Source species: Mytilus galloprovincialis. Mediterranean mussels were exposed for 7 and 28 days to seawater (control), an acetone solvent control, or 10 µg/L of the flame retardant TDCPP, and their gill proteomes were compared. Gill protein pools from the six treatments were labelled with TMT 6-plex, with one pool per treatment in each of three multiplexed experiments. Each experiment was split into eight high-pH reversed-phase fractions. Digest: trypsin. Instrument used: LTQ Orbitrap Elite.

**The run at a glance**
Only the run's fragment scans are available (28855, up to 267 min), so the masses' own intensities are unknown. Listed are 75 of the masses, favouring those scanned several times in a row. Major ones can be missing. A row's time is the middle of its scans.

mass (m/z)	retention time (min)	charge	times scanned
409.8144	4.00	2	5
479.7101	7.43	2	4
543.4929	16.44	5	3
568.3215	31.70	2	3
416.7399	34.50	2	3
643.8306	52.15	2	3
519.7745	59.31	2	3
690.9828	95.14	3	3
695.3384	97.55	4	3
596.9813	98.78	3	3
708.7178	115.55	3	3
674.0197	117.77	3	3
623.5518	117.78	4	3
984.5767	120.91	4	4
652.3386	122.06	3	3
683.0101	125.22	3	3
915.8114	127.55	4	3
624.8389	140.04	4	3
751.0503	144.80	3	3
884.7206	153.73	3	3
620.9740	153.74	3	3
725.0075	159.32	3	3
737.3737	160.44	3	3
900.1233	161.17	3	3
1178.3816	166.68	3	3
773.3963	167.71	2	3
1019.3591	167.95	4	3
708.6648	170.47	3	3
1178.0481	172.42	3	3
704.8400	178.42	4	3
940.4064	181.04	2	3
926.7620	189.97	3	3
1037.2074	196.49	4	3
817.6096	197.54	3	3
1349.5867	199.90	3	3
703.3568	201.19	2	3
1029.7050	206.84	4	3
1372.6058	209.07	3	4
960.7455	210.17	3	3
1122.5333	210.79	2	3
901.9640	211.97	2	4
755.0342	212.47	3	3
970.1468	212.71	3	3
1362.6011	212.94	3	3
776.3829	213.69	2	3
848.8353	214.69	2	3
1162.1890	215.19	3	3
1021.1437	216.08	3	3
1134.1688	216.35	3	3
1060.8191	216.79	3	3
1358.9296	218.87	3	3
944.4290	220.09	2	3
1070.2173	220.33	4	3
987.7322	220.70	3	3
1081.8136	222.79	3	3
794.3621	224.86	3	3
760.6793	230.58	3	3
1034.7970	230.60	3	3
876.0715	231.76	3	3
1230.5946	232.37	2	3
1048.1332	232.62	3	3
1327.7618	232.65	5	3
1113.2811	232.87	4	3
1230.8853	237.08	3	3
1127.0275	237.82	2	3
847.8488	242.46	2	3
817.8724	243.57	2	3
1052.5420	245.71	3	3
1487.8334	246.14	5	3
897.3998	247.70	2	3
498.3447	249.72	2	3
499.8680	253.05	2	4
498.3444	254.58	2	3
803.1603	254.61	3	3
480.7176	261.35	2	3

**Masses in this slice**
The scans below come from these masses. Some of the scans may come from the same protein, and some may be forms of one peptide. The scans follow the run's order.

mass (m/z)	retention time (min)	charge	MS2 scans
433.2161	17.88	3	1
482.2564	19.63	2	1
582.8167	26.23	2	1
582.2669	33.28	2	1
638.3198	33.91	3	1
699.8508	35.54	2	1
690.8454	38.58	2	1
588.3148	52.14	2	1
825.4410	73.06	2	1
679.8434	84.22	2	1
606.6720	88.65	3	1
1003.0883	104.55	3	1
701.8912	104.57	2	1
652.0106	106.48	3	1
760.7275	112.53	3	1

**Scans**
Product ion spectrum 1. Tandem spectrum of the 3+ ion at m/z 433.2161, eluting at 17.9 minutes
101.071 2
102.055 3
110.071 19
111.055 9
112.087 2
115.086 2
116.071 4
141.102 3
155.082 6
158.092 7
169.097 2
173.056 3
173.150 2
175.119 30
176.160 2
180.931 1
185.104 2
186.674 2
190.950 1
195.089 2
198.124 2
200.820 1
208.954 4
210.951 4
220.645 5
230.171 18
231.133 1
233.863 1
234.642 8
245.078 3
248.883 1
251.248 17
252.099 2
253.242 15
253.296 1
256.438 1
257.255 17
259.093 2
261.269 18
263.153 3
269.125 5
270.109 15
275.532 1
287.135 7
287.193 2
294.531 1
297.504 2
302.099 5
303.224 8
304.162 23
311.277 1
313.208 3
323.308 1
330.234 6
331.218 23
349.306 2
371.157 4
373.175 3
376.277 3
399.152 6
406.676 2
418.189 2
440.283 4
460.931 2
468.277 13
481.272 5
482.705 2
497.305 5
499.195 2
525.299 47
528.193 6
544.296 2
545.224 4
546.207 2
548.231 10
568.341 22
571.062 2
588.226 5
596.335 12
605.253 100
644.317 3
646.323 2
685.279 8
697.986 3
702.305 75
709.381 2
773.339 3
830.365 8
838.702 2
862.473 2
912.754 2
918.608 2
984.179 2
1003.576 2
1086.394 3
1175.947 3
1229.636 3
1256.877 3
Peptide matches:
#1 (+229.16)-THGAPGDEER | near certain
Ions assigned: immonium E = 102.055, immonium H = 110.071, immonium R-NH3 = 112.087, AP-CO internal = 141.102, PG internal = 155.082, y1-NH3 = 158.092, AP internal = 169.097, GD internal = 173.056, y1 = 175.119, HG internal = 195.089, cleaved tag = 230.171, b2(2+) = 234.642, DE internal = 245.078, EE internal = 259.093, b3(2+) = 263.153, PGD internal = 270.109, y2-NH3 = 287.135, GDE internal = 302.099, a1 = 303.224, y2 = 304.162, b1 = 331.218, PGDE internal = 399.152, a2 = 440.283, b2 = 468.277, a3 = 497.305, b3 = 525.299, PGDEE internal = 528.193, y4 = 548.231, a4 = 568.341, y5-NH3 = 588.226, b4 = 596.335, y5 = 605.253, y6-NH3 = 685.279, y6 = 702.305, y7 = 773.339, y8 = 830.365

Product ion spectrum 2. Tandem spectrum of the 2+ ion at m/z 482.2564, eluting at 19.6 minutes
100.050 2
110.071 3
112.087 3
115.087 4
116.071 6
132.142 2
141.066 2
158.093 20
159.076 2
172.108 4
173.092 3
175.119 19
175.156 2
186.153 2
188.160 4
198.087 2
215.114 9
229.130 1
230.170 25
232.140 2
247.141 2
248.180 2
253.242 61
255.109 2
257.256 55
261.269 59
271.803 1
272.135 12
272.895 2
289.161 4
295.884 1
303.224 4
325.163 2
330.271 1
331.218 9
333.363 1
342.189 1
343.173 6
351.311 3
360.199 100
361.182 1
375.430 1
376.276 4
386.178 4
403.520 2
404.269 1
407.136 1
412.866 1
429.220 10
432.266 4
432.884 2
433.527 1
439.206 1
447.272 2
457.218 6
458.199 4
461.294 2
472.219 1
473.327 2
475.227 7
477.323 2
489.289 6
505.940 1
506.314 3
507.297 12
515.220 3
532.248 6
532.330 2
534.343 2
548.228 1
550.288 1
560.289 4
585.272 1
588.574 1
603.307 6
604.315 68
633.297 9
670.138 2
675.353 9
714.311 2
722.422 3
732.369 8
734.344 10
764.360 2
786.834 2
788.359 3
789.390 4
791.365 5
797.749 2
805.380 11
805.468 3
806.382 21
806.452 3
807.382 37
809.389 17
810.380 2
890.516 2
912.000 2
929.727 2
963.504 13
Peptide matches:
#1 (+229.16)-TTGN(+0.98)AGGR | near certain
Ions assigned: immonium R-NH3 = 112.087, y1-NH3 = 158.093, y1 = 175.119, y2-NH3 = 215.114, cleaved tag = 230.170, y2 = 232.140, y3-NH3 = 272.135, y3 = 289.161, a1 = 303.224, b1 = 331.218, y4-H2O = 342.189, y4-NH3 = 343.173, y4 = 360.199, a2 = 404.269, b2 = 432.266, y5-NH3 = 458.199, a3 = 461.294, y5 = 475.227, b3 = 489.289, y6-NH3 = 515.220, y6 = 532.248, b4 = 604.315, y7 = 633.297, b5 = 675.353, b6 = 732.369, b7 = 789.390, prec = 963.504

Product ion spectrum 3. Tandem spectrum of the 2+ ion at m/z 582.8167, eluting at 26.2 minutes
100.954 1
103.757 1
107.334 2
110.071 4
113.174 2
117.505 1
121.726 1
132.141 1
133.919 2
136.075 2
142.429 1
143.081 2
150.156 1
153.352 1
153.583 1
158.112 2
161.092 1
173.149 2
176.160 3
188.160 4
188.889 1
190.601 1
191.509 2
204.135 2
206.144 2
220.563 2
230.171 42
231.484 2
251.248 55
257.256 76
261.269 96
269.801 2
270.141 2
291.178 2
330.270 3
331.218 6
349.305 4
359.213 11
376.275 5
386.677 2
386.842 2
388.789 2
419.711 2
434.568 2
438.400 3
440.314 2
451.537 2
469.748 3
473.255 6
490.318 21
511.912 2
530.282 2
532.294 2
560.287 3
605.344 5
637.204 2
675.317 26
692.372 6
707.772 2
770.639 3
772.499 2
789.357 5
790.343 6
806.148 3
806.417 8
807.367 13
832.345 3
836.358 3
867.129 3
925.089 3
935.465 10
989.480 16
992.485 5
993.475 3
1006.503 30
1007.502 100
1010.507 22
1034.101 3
Peptide matches:
#1 (+229.16)-EGGSDNK(+229.16) | very likely
Ions assigned: cleaved tag = 230.171, a1 = 331.218, b1 = 359.213, y1 = 376.275, b3 = 473.255, y2 = 490.318, a4 = 532.294, b4 = 560.287, y3 = 605.344, b5 = 675.317, y4 = 692.372, b6 = 789.357, y6 = 806.417

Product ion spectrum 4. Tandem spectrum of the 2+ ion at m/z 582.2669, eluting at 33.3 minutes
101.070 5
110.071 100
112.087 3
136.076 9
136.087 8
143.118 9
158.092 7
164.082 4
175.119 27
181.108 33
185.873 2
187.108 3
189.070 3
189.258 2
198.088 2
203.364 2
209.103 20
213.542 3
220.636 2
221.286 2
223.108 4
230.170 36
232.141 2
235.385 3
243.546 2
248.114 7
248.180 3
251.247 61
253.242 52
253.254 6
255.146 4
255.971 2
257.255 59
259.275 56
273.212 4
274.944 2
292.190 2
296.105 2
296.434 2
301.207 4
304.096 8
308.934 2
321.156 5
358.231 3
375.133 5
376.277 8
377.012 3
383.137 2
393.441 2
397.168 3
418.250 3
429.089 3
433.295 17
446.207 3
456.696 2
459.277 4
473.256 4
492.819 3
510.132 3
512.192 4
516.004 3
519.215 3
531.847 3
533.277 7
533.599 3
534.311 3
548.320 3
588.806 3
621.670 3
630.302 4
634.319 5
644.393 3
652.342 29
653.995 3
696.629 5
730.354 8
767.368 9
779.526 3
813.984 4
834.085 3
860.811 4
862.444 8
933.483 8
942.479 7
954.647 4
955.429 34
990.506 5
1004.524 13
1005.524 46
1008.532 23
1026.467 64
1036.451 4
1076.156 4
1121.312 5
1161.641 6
Peptide matches:
#1 HAGMDVQSYR | near certain
Ions assigned: immonium Q = 101.070, immonium H = 110.071, immonium R-NH3 = 112.087, immonium Y = 136.076, y1-NH3 = 158.092, y1 = 175.119, a2 = 181.108, b2 = 209.103, b3-H2O = 248.114, GMD internal = 304.096, y2-NH3 = 321.156, AGMD internal = 375.133, b4 = 397.168, b5 = 512.192, y5 = 652.342, y6 = 767.368, y8 = 955.429, y9 = 1026.467

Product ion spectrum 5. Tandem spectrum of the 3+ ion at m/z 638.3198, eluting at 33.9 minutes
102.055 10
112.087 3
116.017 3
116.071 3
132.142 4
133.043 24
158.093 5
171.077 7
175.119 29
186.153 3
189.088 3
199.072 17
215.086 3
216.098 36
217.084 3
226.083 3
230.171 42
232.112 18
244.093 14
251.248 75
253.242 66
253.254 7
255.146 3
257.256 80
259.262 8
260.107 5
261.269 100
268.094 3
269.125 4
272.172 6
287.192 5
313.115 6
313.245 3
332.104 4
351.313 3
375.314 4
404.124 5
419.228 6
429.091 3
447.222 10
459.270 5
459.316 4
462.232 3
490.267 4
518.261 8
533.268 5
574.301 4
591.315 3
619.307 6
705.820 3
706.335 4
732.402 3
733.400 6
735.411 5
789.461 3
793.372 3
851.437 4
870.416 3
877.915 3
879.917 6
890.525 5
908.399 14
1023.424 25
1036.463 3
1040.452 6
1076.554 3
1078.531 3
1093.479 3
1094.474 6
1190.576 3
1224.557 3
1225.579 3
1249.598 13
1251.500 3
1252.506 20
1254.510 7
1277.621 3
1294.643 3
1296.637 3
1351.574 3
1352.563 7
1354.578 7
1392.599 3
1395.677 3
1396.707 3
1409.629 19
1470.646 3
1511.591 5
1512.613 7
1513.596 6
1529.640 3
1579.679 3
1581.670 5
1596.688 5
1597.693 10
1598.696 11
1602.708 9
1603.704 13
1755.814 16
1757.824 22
Peptide matches:
#1 (+229.16)-GC(+57.02)ATSSDDK(+229.16)AASER | very likely
Ions assigned: immonium E = 102.055, immonium R-NH3 = 112.087, immonium C(cam) = 133.043, y1-NH3 = 158.093, y1 = 175.119, cleaved tag = 230.171, b1 = 287.192, a2 = 419.228, b2 = 447.222, y4 = 462.232, a3 = 490.267, b3 = 518.261, y5 = 533.268, a4 = 591.315, b4 = 619.307, b5 = 706.335, b6 = 793.372, y6 = 890.525, b7 = 908.399, b8 = 1023.424, y9-NH3 = 1190.576, y10-NH3 = 1277.621, y10 = 1294.643, y11 = 1395.677

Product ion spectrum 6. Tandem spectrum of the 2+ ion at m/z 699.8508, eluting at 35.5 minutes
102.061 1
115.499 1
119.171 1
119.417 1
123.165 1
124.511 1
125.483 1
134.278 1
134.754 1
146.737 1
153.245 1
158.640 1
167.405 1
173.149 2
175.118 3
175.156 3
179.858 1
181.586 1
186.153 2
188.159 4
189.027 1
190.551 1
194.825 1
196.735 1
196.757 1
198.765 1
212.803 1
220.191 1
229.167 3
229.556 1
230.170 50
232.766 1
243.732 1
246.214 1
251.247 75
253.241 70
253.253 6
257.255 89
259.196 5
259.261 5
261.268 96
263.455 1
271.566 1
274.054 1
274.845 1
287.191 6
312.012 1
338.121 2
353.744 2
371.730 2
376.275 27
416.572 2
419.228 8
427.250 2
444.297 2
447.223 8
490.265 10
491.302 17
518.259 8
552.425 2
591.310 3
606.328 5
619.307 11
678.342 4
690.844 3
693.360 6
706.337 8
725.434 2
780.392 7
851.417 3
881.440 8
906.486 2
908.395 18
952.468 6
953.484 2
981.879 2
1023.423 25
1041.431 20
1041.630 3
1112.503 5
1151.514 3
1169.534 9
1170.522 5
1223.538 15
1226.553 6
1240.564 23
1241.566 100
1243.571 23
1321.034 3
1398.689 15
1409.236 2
Compared with scan 5, the neutral mass is about 514.25 Da lighter. The peaks in common include scan 5's b1, b2, b3, b4, b5, b7 and b8. Shifted by that mass: scan 5's y6 to 376.275 (y1 here), y10 to 780.392 (y5 here), y11 to 881.440 (y6 here).
Peptide matches:
#1 (+229.16)-GC(+57.02)ATSSDDK(+229.16) | near certain
Ions assigned: cleaved tag = 230.170, a1 = 259.196, b1 = 287.191, y1 = 376.275, a2 = 419.228, b2 = 447.223, a3 = 490.265, y2 = 491.302, b3 = 518.259, a4 = 591.310, y3 = 606.328, b4 = 619.307, a5 = 678.342, prec-H2O(2+) = 690.844, y4 = 693.360, b5 = 706.337, y5 = 780.392, y6 = 881.440, b7 = 908.395, y7 = 952.468, b8 = 1023.423, y8 = 1112.503, prec = 1398.689

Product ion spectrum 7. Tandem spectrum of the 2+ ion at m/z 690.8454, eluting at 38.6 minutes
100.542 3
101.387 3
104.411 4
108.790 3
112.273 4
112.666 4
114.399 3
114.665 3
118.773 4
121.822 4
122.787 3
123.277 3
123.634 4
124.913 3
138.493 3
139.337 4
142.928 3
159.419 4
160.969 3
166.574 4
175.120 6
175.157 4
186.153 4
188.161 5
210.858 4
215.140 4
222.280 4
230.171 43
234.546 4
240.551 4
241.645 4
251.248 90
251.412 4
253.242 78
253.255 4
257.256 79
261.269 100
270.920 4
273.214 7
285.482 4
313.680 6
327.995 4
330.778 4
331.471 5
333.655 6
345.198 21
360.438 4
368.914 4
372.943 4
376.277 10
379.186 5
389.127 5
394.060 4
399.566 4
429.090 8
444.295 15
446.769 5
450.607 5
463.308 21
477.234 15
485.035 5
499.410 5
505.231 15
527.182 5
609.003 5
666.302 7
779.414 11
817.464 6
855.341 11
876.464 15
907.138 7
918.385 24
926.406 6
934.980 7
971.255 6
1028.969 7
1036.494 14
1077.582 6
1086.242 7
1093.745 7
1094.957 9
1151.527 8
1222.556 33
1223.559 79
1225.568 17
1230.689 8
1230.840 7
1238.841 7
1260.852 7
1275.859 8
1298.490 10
Peptide matches:
#1 (+229.16)-DC(+57.02)PNSDSK(+229.16) | very likely
Ions assigned: cleaved tag = 230.171, b1 = 345.198, y1 = 376.277, y2 = 463.308, a2 = 477.234, b2 = 505.231, y5 = 779.414, y6 = 876.464, b6 = 918.385, y7 = 1036.494

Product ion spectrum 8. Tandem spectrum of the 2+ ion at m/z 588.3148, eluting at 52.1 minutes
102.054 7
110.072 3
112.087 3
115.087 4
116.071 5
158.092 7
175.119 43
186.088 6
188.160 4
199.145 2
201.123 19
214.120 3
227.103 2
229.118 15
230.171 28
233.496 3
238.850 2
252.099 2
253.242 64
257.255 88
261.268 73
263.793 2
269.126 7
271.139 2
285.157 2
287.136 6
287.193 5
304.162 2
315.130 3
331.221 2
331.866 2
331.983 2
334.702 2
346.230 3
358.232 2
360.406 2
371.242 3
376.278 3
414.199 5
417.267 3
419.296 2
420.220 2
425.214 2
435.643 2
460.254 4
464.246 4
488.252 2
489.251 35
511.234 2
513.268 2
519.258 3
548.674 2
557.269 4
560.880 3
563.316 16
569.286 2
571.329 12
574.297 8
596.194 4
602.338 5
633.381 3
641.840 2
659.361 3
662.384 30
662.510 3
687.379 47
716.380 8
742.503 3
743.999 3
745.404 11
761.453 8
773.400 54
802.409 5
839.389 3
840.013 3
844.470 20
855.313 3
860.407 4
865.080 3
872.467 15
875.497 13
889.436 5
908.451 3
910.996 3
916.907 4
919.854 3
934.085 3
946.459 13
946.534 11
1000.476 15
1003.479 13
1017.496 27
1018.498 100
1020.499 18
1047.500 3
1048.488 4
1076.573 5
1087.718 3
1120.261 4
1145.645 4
Peptide matches:
#1 (+229.16)-GSDLGGGVER | near certain
Ions assigned: immonium E = 102.054, immonium R-NH3 = 112.087, y1-NH3 = 158.092, y1 = 175.119, GGV internal = 214.120, cleaved tag = 230.171, GGGV internal = 271.139, LGGG internal = 285.157, y2-NH3 = 287.136, b1 = 287.193, y2 = 304.162, a2 = 346.230, y4 = 460.254, b3 = 489.251, y6-NH3 = 557.269, y6 = 574.297, b4 = 602.338, b5 = 659.361, y7 = 687.379, b6 = 716.380, a7 = 745.404, b7 = 773.400, y8 = 802.409, a8 = 844.470, b8 = 872.467, y9 = 889.436

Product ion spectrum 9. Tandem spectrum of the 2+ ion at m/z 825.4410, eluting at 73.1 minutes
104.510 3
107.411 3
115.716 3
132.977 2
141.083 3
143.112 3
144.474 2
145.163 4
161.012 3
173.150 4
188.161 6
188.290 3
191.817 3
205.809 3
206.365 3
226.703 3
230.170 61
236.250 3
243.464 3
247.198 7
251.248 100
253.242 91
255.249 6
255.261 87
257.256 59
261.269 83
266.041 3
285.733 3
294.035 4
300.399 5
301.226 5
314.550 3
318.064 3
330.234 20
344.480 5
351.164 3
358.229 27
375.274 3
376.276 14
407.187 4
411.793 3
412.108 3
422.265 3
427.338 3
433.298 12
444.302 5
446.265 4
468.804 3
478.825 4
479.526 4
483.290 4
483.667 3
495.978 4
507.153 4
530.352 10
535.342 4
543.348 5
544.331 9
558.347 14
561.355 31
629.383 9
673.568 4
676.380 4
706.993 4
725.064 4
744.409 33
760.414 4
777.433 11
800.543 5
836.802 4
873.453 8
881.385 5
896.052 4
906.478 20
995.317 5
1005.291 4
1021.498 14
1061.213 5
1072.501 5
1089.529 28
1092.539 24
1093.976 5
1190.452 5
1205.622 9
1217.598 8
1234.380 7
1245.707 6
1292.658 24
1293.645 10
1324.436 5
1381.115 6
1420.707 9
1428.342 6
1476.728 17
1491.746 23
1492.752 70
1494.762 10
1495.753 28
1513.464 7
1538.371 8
Peptide matches:
#1 (+229.16)-QSIADETDQGK(+229.16) | near certain
Ions assigned: cleaved tag = 230.170, a1 = 330.234, b1 = 358.229, y1 = 376.276, y2 = 433.298, a3 = 530.352, y3-H2O = 543.348, y3-NH3 = 544.331, b3 = 558.347, y3 = 561.355, b4 = 629.383, y4 = 676.380, b5 = 744.409, y5 = 777.433, b6 = 873.453, y6 = 906.478, y7 = 1021.498, b8-NH3 = 1072.501, b8 = 1089.529, y8 = 1092.539, y9 = 1205.622, y10 = 1292.658

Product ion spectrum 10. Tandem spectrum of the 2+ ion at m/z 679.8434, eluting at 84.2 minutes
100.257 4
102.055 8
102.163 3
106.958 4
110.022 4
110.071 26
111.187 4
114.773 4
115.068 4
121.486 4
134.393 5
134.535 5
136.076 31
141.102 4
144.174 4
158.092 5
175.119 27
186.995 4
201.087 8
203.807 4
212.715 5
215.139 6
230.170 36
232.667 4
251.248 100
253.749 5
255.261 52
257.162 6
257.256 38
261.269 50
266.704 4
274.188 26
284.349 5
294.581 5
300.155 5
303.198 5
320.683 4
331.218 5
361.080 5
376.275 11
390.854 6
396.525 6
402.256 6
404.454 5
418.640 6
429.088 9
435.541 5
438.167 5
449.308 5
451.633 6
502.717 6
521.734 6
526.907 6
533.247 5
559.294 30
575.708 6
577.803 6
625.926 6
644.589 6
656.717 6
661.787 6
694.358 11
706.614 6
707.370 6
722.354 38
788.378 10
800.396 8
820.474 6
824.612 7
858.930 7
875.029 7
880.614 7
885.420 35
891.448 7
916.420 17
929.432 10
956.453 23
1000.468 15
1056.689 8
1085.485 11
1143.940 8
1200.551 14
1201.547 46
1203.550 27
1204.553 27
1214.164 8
Peptide matches:
#1 (+229.16)-EAEYYAEVR | near certain
Ions assigned: immonium E = 102.055, immonium Y = 136.076, y1-NH3 = 158.092, y1 = 175.119, cleaved tag = 230.170, y2-NH3 = 257.162, y2 = 274.188, AEV internal = 300.155, a1 = 331.218, a2 = 402.256, b3 = 559.294, a4 = 694.358, b4 = 722.354, y6 = 800.396, b5 = 885.420, y7 = 929.432, b6 = 956.453, y8 = 1000.468, b7 = 1085.485

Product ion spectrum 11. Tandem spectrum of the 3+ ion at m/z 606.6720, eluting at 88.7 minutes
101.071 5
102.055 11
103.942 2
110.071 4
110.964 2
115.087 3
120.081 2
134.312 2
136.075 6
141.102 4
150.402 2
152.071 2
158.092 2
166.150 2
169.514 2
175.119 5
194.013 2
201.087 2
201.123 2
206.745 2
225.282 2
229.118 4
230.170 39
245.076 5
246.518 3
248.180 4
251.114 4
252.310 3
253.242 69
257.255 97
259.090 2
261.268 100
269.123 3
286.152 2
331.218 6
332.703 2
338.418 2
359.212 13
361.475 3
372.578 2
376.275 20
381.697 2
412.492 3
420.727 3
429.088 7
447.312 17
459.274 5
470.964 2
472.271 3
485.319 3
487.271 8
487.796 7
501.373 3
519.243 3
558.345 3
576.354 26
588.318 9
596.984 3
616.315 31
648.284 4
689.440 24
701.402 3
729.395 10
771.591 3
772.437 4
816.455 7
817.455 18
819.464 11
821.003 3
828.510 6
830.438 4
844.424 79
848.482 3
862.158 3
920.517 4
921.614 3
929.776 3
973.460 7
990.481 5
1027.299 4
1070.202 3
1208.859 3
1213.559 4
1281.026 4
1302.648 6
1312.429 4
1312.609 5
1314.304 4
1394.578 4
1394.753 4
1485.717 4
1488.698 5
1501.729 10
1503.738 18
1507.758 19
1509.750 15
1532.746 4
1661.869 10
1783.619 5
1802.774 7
Peptide matches:
#1 (+229.16)-EQELDERIEAK(+229.16) | near certain
Ions assigned: immonium Q = 101.071, immonium E = 102.055, cleaved tag = 230.170, a1 = 331.218, b1 = 359.212, y1 = 376.275, y2 = 447.312, a2 = 459.274, b2 = 487.271, y6(2+) = 487.796, y3-H2O = 558.345, y3 = 576.354, a3 = 588.318, b3 = 616.315, y4 = 689.440, a4 = 701.402, b4 = 729.395, y5-NH3 = 828.510, b5 = 844.424, b6 = 973.460

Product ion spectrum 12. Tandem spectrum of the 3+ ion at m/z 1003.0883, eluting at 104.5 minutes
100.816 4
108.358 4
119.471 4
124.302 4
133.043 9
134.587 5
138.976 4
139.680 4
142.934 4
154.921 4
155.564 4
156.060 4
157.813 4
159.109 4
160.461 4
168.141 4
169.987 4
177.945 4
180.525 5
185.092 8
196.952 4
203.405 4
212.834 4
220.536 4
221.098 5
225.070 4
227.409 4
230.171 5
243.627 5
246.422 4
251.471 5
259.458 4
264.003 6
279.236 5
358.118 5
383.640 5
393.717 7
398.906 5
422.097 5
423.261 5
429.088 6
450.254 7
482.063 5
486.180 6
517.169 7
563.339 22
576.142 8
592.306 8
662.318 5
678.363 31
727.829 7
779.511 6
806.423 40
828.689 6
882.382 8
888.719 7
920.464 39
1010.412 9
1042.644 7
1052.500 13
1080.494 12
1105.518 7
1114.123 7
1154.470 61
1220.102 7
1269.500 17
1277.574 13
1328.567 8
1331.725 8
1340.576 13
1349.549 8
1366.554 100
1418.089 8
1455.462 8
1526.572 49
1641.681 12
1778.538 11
Peptide matches:
#1 (+229.16)-GYLDQNC(+57.02)QC(+57.02)IC(+57.02)PDGSEEC(+57.02)TSGATR | near certain
Ions assigned: immonium C(cam) = 133.043, cleaved tag = 230.171, b2 = 450.254, PDGSE internal = 486.180, b3 = 563.339, y6 = 592.306, b4 = 678.363, b5 = 806.423, b6 = 920.464, y9 = 1010.412, a7 = 1052.500, b7 = 1080.494, y11 = 1154.470, y12 = 1269.500, y13 = 1366.554, y14 = 1526.572, b11 = 1641.681

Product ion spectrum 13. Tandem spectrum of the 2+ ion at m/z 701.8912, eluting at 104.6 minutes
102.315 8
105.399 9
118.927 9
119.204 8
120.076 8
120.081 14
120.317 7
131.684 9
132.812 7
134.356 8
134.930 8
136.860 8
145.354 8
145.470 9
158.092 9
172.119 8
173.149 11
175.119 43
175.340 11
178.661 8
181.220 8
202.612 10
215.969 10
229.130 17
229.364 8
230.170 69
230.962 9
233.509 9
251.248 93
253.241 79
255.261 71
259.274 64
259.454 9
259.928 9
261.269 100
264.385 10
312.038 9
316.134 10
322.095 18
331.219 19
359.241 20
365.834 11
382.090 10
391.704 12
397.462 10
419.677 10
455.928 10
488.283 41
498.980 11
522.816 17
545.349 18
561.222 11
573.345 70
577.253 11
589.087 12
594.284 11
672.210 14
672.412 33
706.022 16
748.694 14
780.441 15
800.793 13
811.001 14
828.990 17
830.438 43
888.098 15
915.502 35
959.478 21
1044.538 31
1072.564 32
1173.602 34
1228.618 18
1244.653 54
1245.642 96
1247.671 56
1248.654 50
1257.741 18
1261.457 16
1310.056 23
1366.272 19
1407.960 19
Peptide matches:
#1 (+229.16)-TIEVQDELAR | near certain
Ions assigned: y1-NH3 = 158.092, y1 = 175.119, y2-NH3 = 229.130, cleaved tag = 230.170, b1 = 331.219, y3 = 359.241, y4 = 488.283, a3 = 545.349, b3 = 573.345, b4 = 672.412, y7 = 830.438, b6 = 915.502, y8 = 959.478, b7 = 1044.538, y9 = 1072.564

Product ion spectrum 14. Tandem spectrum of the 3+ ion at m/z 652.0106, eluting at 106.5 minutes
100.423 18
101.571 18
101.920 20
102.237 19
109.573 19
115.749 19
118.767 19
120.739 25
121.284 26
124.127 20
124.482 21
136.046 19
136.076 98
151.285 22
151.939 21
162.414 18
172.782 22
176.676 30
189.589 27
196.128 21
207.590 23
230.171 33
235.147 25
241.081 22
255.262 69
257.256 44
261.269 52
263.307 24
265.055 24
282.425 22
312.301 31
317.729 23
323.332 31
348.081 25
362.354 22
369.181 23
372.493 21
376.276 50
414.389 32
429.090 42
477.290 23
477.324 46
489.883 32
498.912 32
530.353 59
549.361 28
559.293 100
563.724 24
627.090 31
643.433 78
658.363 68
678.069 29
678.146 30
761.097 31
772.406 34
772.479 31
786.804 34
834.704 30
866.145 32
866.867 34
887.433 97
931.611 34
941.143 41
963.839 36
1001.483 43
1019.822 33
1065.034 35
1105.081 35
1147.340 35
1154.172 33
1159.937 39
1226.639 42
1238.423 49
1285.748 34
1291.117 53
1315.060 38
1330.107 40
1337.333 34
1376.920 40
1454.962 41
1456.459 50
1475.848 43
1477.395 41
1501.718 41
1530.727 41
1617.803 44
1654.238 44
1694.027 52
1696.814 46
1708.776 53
Peptide matches:
#1 (+229.16)-EAEVNDNYELATK(+229.16) | near certain
Ions assigned: immonium Y = 136.076, cleaved tag = 230.171, y1 = 376.276, y2 = 477.324, y3-H2O = 530.353, b3 = 559.293, y4-H2O = 643.433, b4 = 658.363, b5 = 772.406, y5-H2O = 772.479, b6 = 887.433, b7 = 1001.483

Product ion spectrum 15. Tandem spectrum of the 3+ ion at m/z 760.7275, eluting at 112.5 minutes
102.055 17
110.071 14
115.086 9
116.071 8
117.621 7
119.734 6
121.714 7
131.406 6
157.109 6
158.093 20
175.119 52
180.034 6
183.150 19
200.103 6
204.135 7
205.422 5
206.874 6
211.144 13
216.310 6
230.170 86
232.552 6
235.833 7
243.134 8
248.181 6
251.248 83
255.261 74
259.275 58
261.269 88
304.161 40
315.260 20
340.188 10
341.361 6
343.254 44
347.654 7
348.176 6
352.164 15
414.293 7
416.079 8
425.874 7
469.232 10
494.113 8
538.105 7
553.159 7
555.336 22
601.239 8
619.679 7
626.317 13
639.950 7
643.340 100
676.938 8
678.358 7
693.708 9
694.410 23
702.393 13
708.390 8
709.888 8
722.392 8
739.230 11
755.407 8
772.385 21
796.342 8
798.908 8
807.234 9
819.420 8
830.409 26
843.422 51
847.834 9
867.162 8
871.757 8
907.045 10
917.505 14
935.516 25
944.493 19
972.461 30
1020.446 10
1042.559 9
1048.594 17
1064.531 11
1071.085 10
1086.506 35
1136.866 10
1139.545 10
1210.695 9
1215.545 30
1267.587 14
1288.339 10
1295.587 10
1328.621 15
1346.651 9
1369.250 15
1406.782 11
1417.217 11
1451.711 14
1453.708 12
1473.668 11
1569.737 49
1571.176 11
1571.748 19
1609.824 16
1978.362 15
Peptide matches:
#1 (+229.16)-LPDRPGSLENEAEPLEER | near certain
Ions assigned: immonium E = 102.055, y1-H2O = 157.109, y1-NH3 = 158.093, y1 = 175.119, cleaved tag = 230.170, y2 = 304.161, a1 = 315.260, EPL internal = 340.188, b1 = 343.254, EPLE internal = 469.232, b3 = 555.336, y5-NH3 = 626.317, y5 = 643.340, b4-NH3 = 694.410, y6 = 772.385, b13(2+) = 819.420, y7 = 843.422, b7-NH3 = 935.516, y8 = 972.461, b8-NH3 = 1048.594, y9 = 1086.506, y10 = 1215.545, y11 = 1328.621, y14 = 1569.737

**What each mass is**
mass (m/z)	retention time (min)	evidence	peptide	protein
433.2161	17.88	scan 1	(+229.16)-THGAPGDEER	superoxide dismutase (A0A8B6HN15)
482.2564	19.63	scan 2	(+229.16)-TTGN(+0.98)AGGR	superoxide dismutase (A0A8B6HN15)
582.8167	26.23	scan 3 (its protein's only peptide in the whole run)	(+229.16)-EGGSDNK(+229.16)	Mediator of RNA polymerase II transcription subunit 1 (A0A8B6FKP5) (rests on one peptide)
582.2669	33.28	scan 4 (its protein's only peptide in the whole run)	HAGMDVQSYR	Aspartate aminotransferase (A0A8B6G9A0) (rests on one peptide)
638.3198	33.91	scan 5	(+229.16)-GC(+57.02)ATSSDDK(+229.16)AASER	Guanine nucleotide-binding protein G(i) subunit alpha (A0A8B6F3L5)
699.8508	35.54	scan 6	(+229.16)-GC(+57.02)ATSSDDK(+229.16)	Guanine nucleotide-binding protein G(i) subunit alpha (A0A8B6F3L5)
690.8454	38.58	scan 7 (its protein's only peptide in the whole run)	(+229.16)-DC(+57.02)PNSDSK(+229.16)	RNA helicase (A0A8B6CE51) (rests on one peptide)
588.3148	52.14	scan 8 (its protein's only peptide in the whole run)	(+229.16)-GSDLGGGVER	Caspase 3 (A0A8B6H7Q5) (rests on one peptide)
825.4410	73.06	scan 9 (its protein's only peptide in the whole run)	(+229.16)-QSIADETDQGK(+229.16)	Adenylate kinase (A0A8B6H7L7) (rests on one peptide)
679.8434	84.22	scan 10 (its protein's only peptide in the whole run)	(+229.16)-EAEYYAEVR	Cilia- and flagella-associated protein 157 (A0A8B6DUC5) (rests on one peptide)
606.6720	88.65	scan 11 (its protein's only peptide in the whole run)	(+229.16)-EQELDERIEAK(+229.16)	Protein phosphatase 1B (A0A8B6FGQ8) (rests on one peptide)
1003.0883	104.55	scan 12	(+229.16)-GYLDQNC(+57.02)QC(+57.02)IC(+57.02)PDGSEEC(+57.02)TSGATR	Metalloendopeptidase (A0A8B6CNH6)
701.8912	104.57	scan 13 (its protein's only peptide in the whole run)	(+229.16)-TIEVQDELAR	Kinesin light chain (A0A8B6GR83) (rests on one peptide)
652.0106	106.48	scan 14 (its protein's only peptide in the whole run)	(+229.16)-EAEVNDNYELATK(+229.16)	Cilia- and flagella-associated protein 70 (A0A8B6DL90) (rests on one peptide)
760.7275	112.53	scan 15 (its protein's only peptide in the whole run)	(+229.16)-LPDRPGSLENEAEPLEER	Caspase family p20 domain-containing protein (A0A8B6H770) (rests on one peptide)

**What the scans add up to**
- Scans 1 and 2: 2 peptides of superoxide dismutase (MGAL_10B067307, A0A8B6HN15). These scans cover residues 95-104 and 161-168 of its 179 residues.
- Scans 5 and 6: 2 peptides of Guanine nucleotide-binding protein G(i) subunit alpha (MGAL_10B063956, A0A8B6F3L5). These scans cover residues 2-15 of its 354 residues.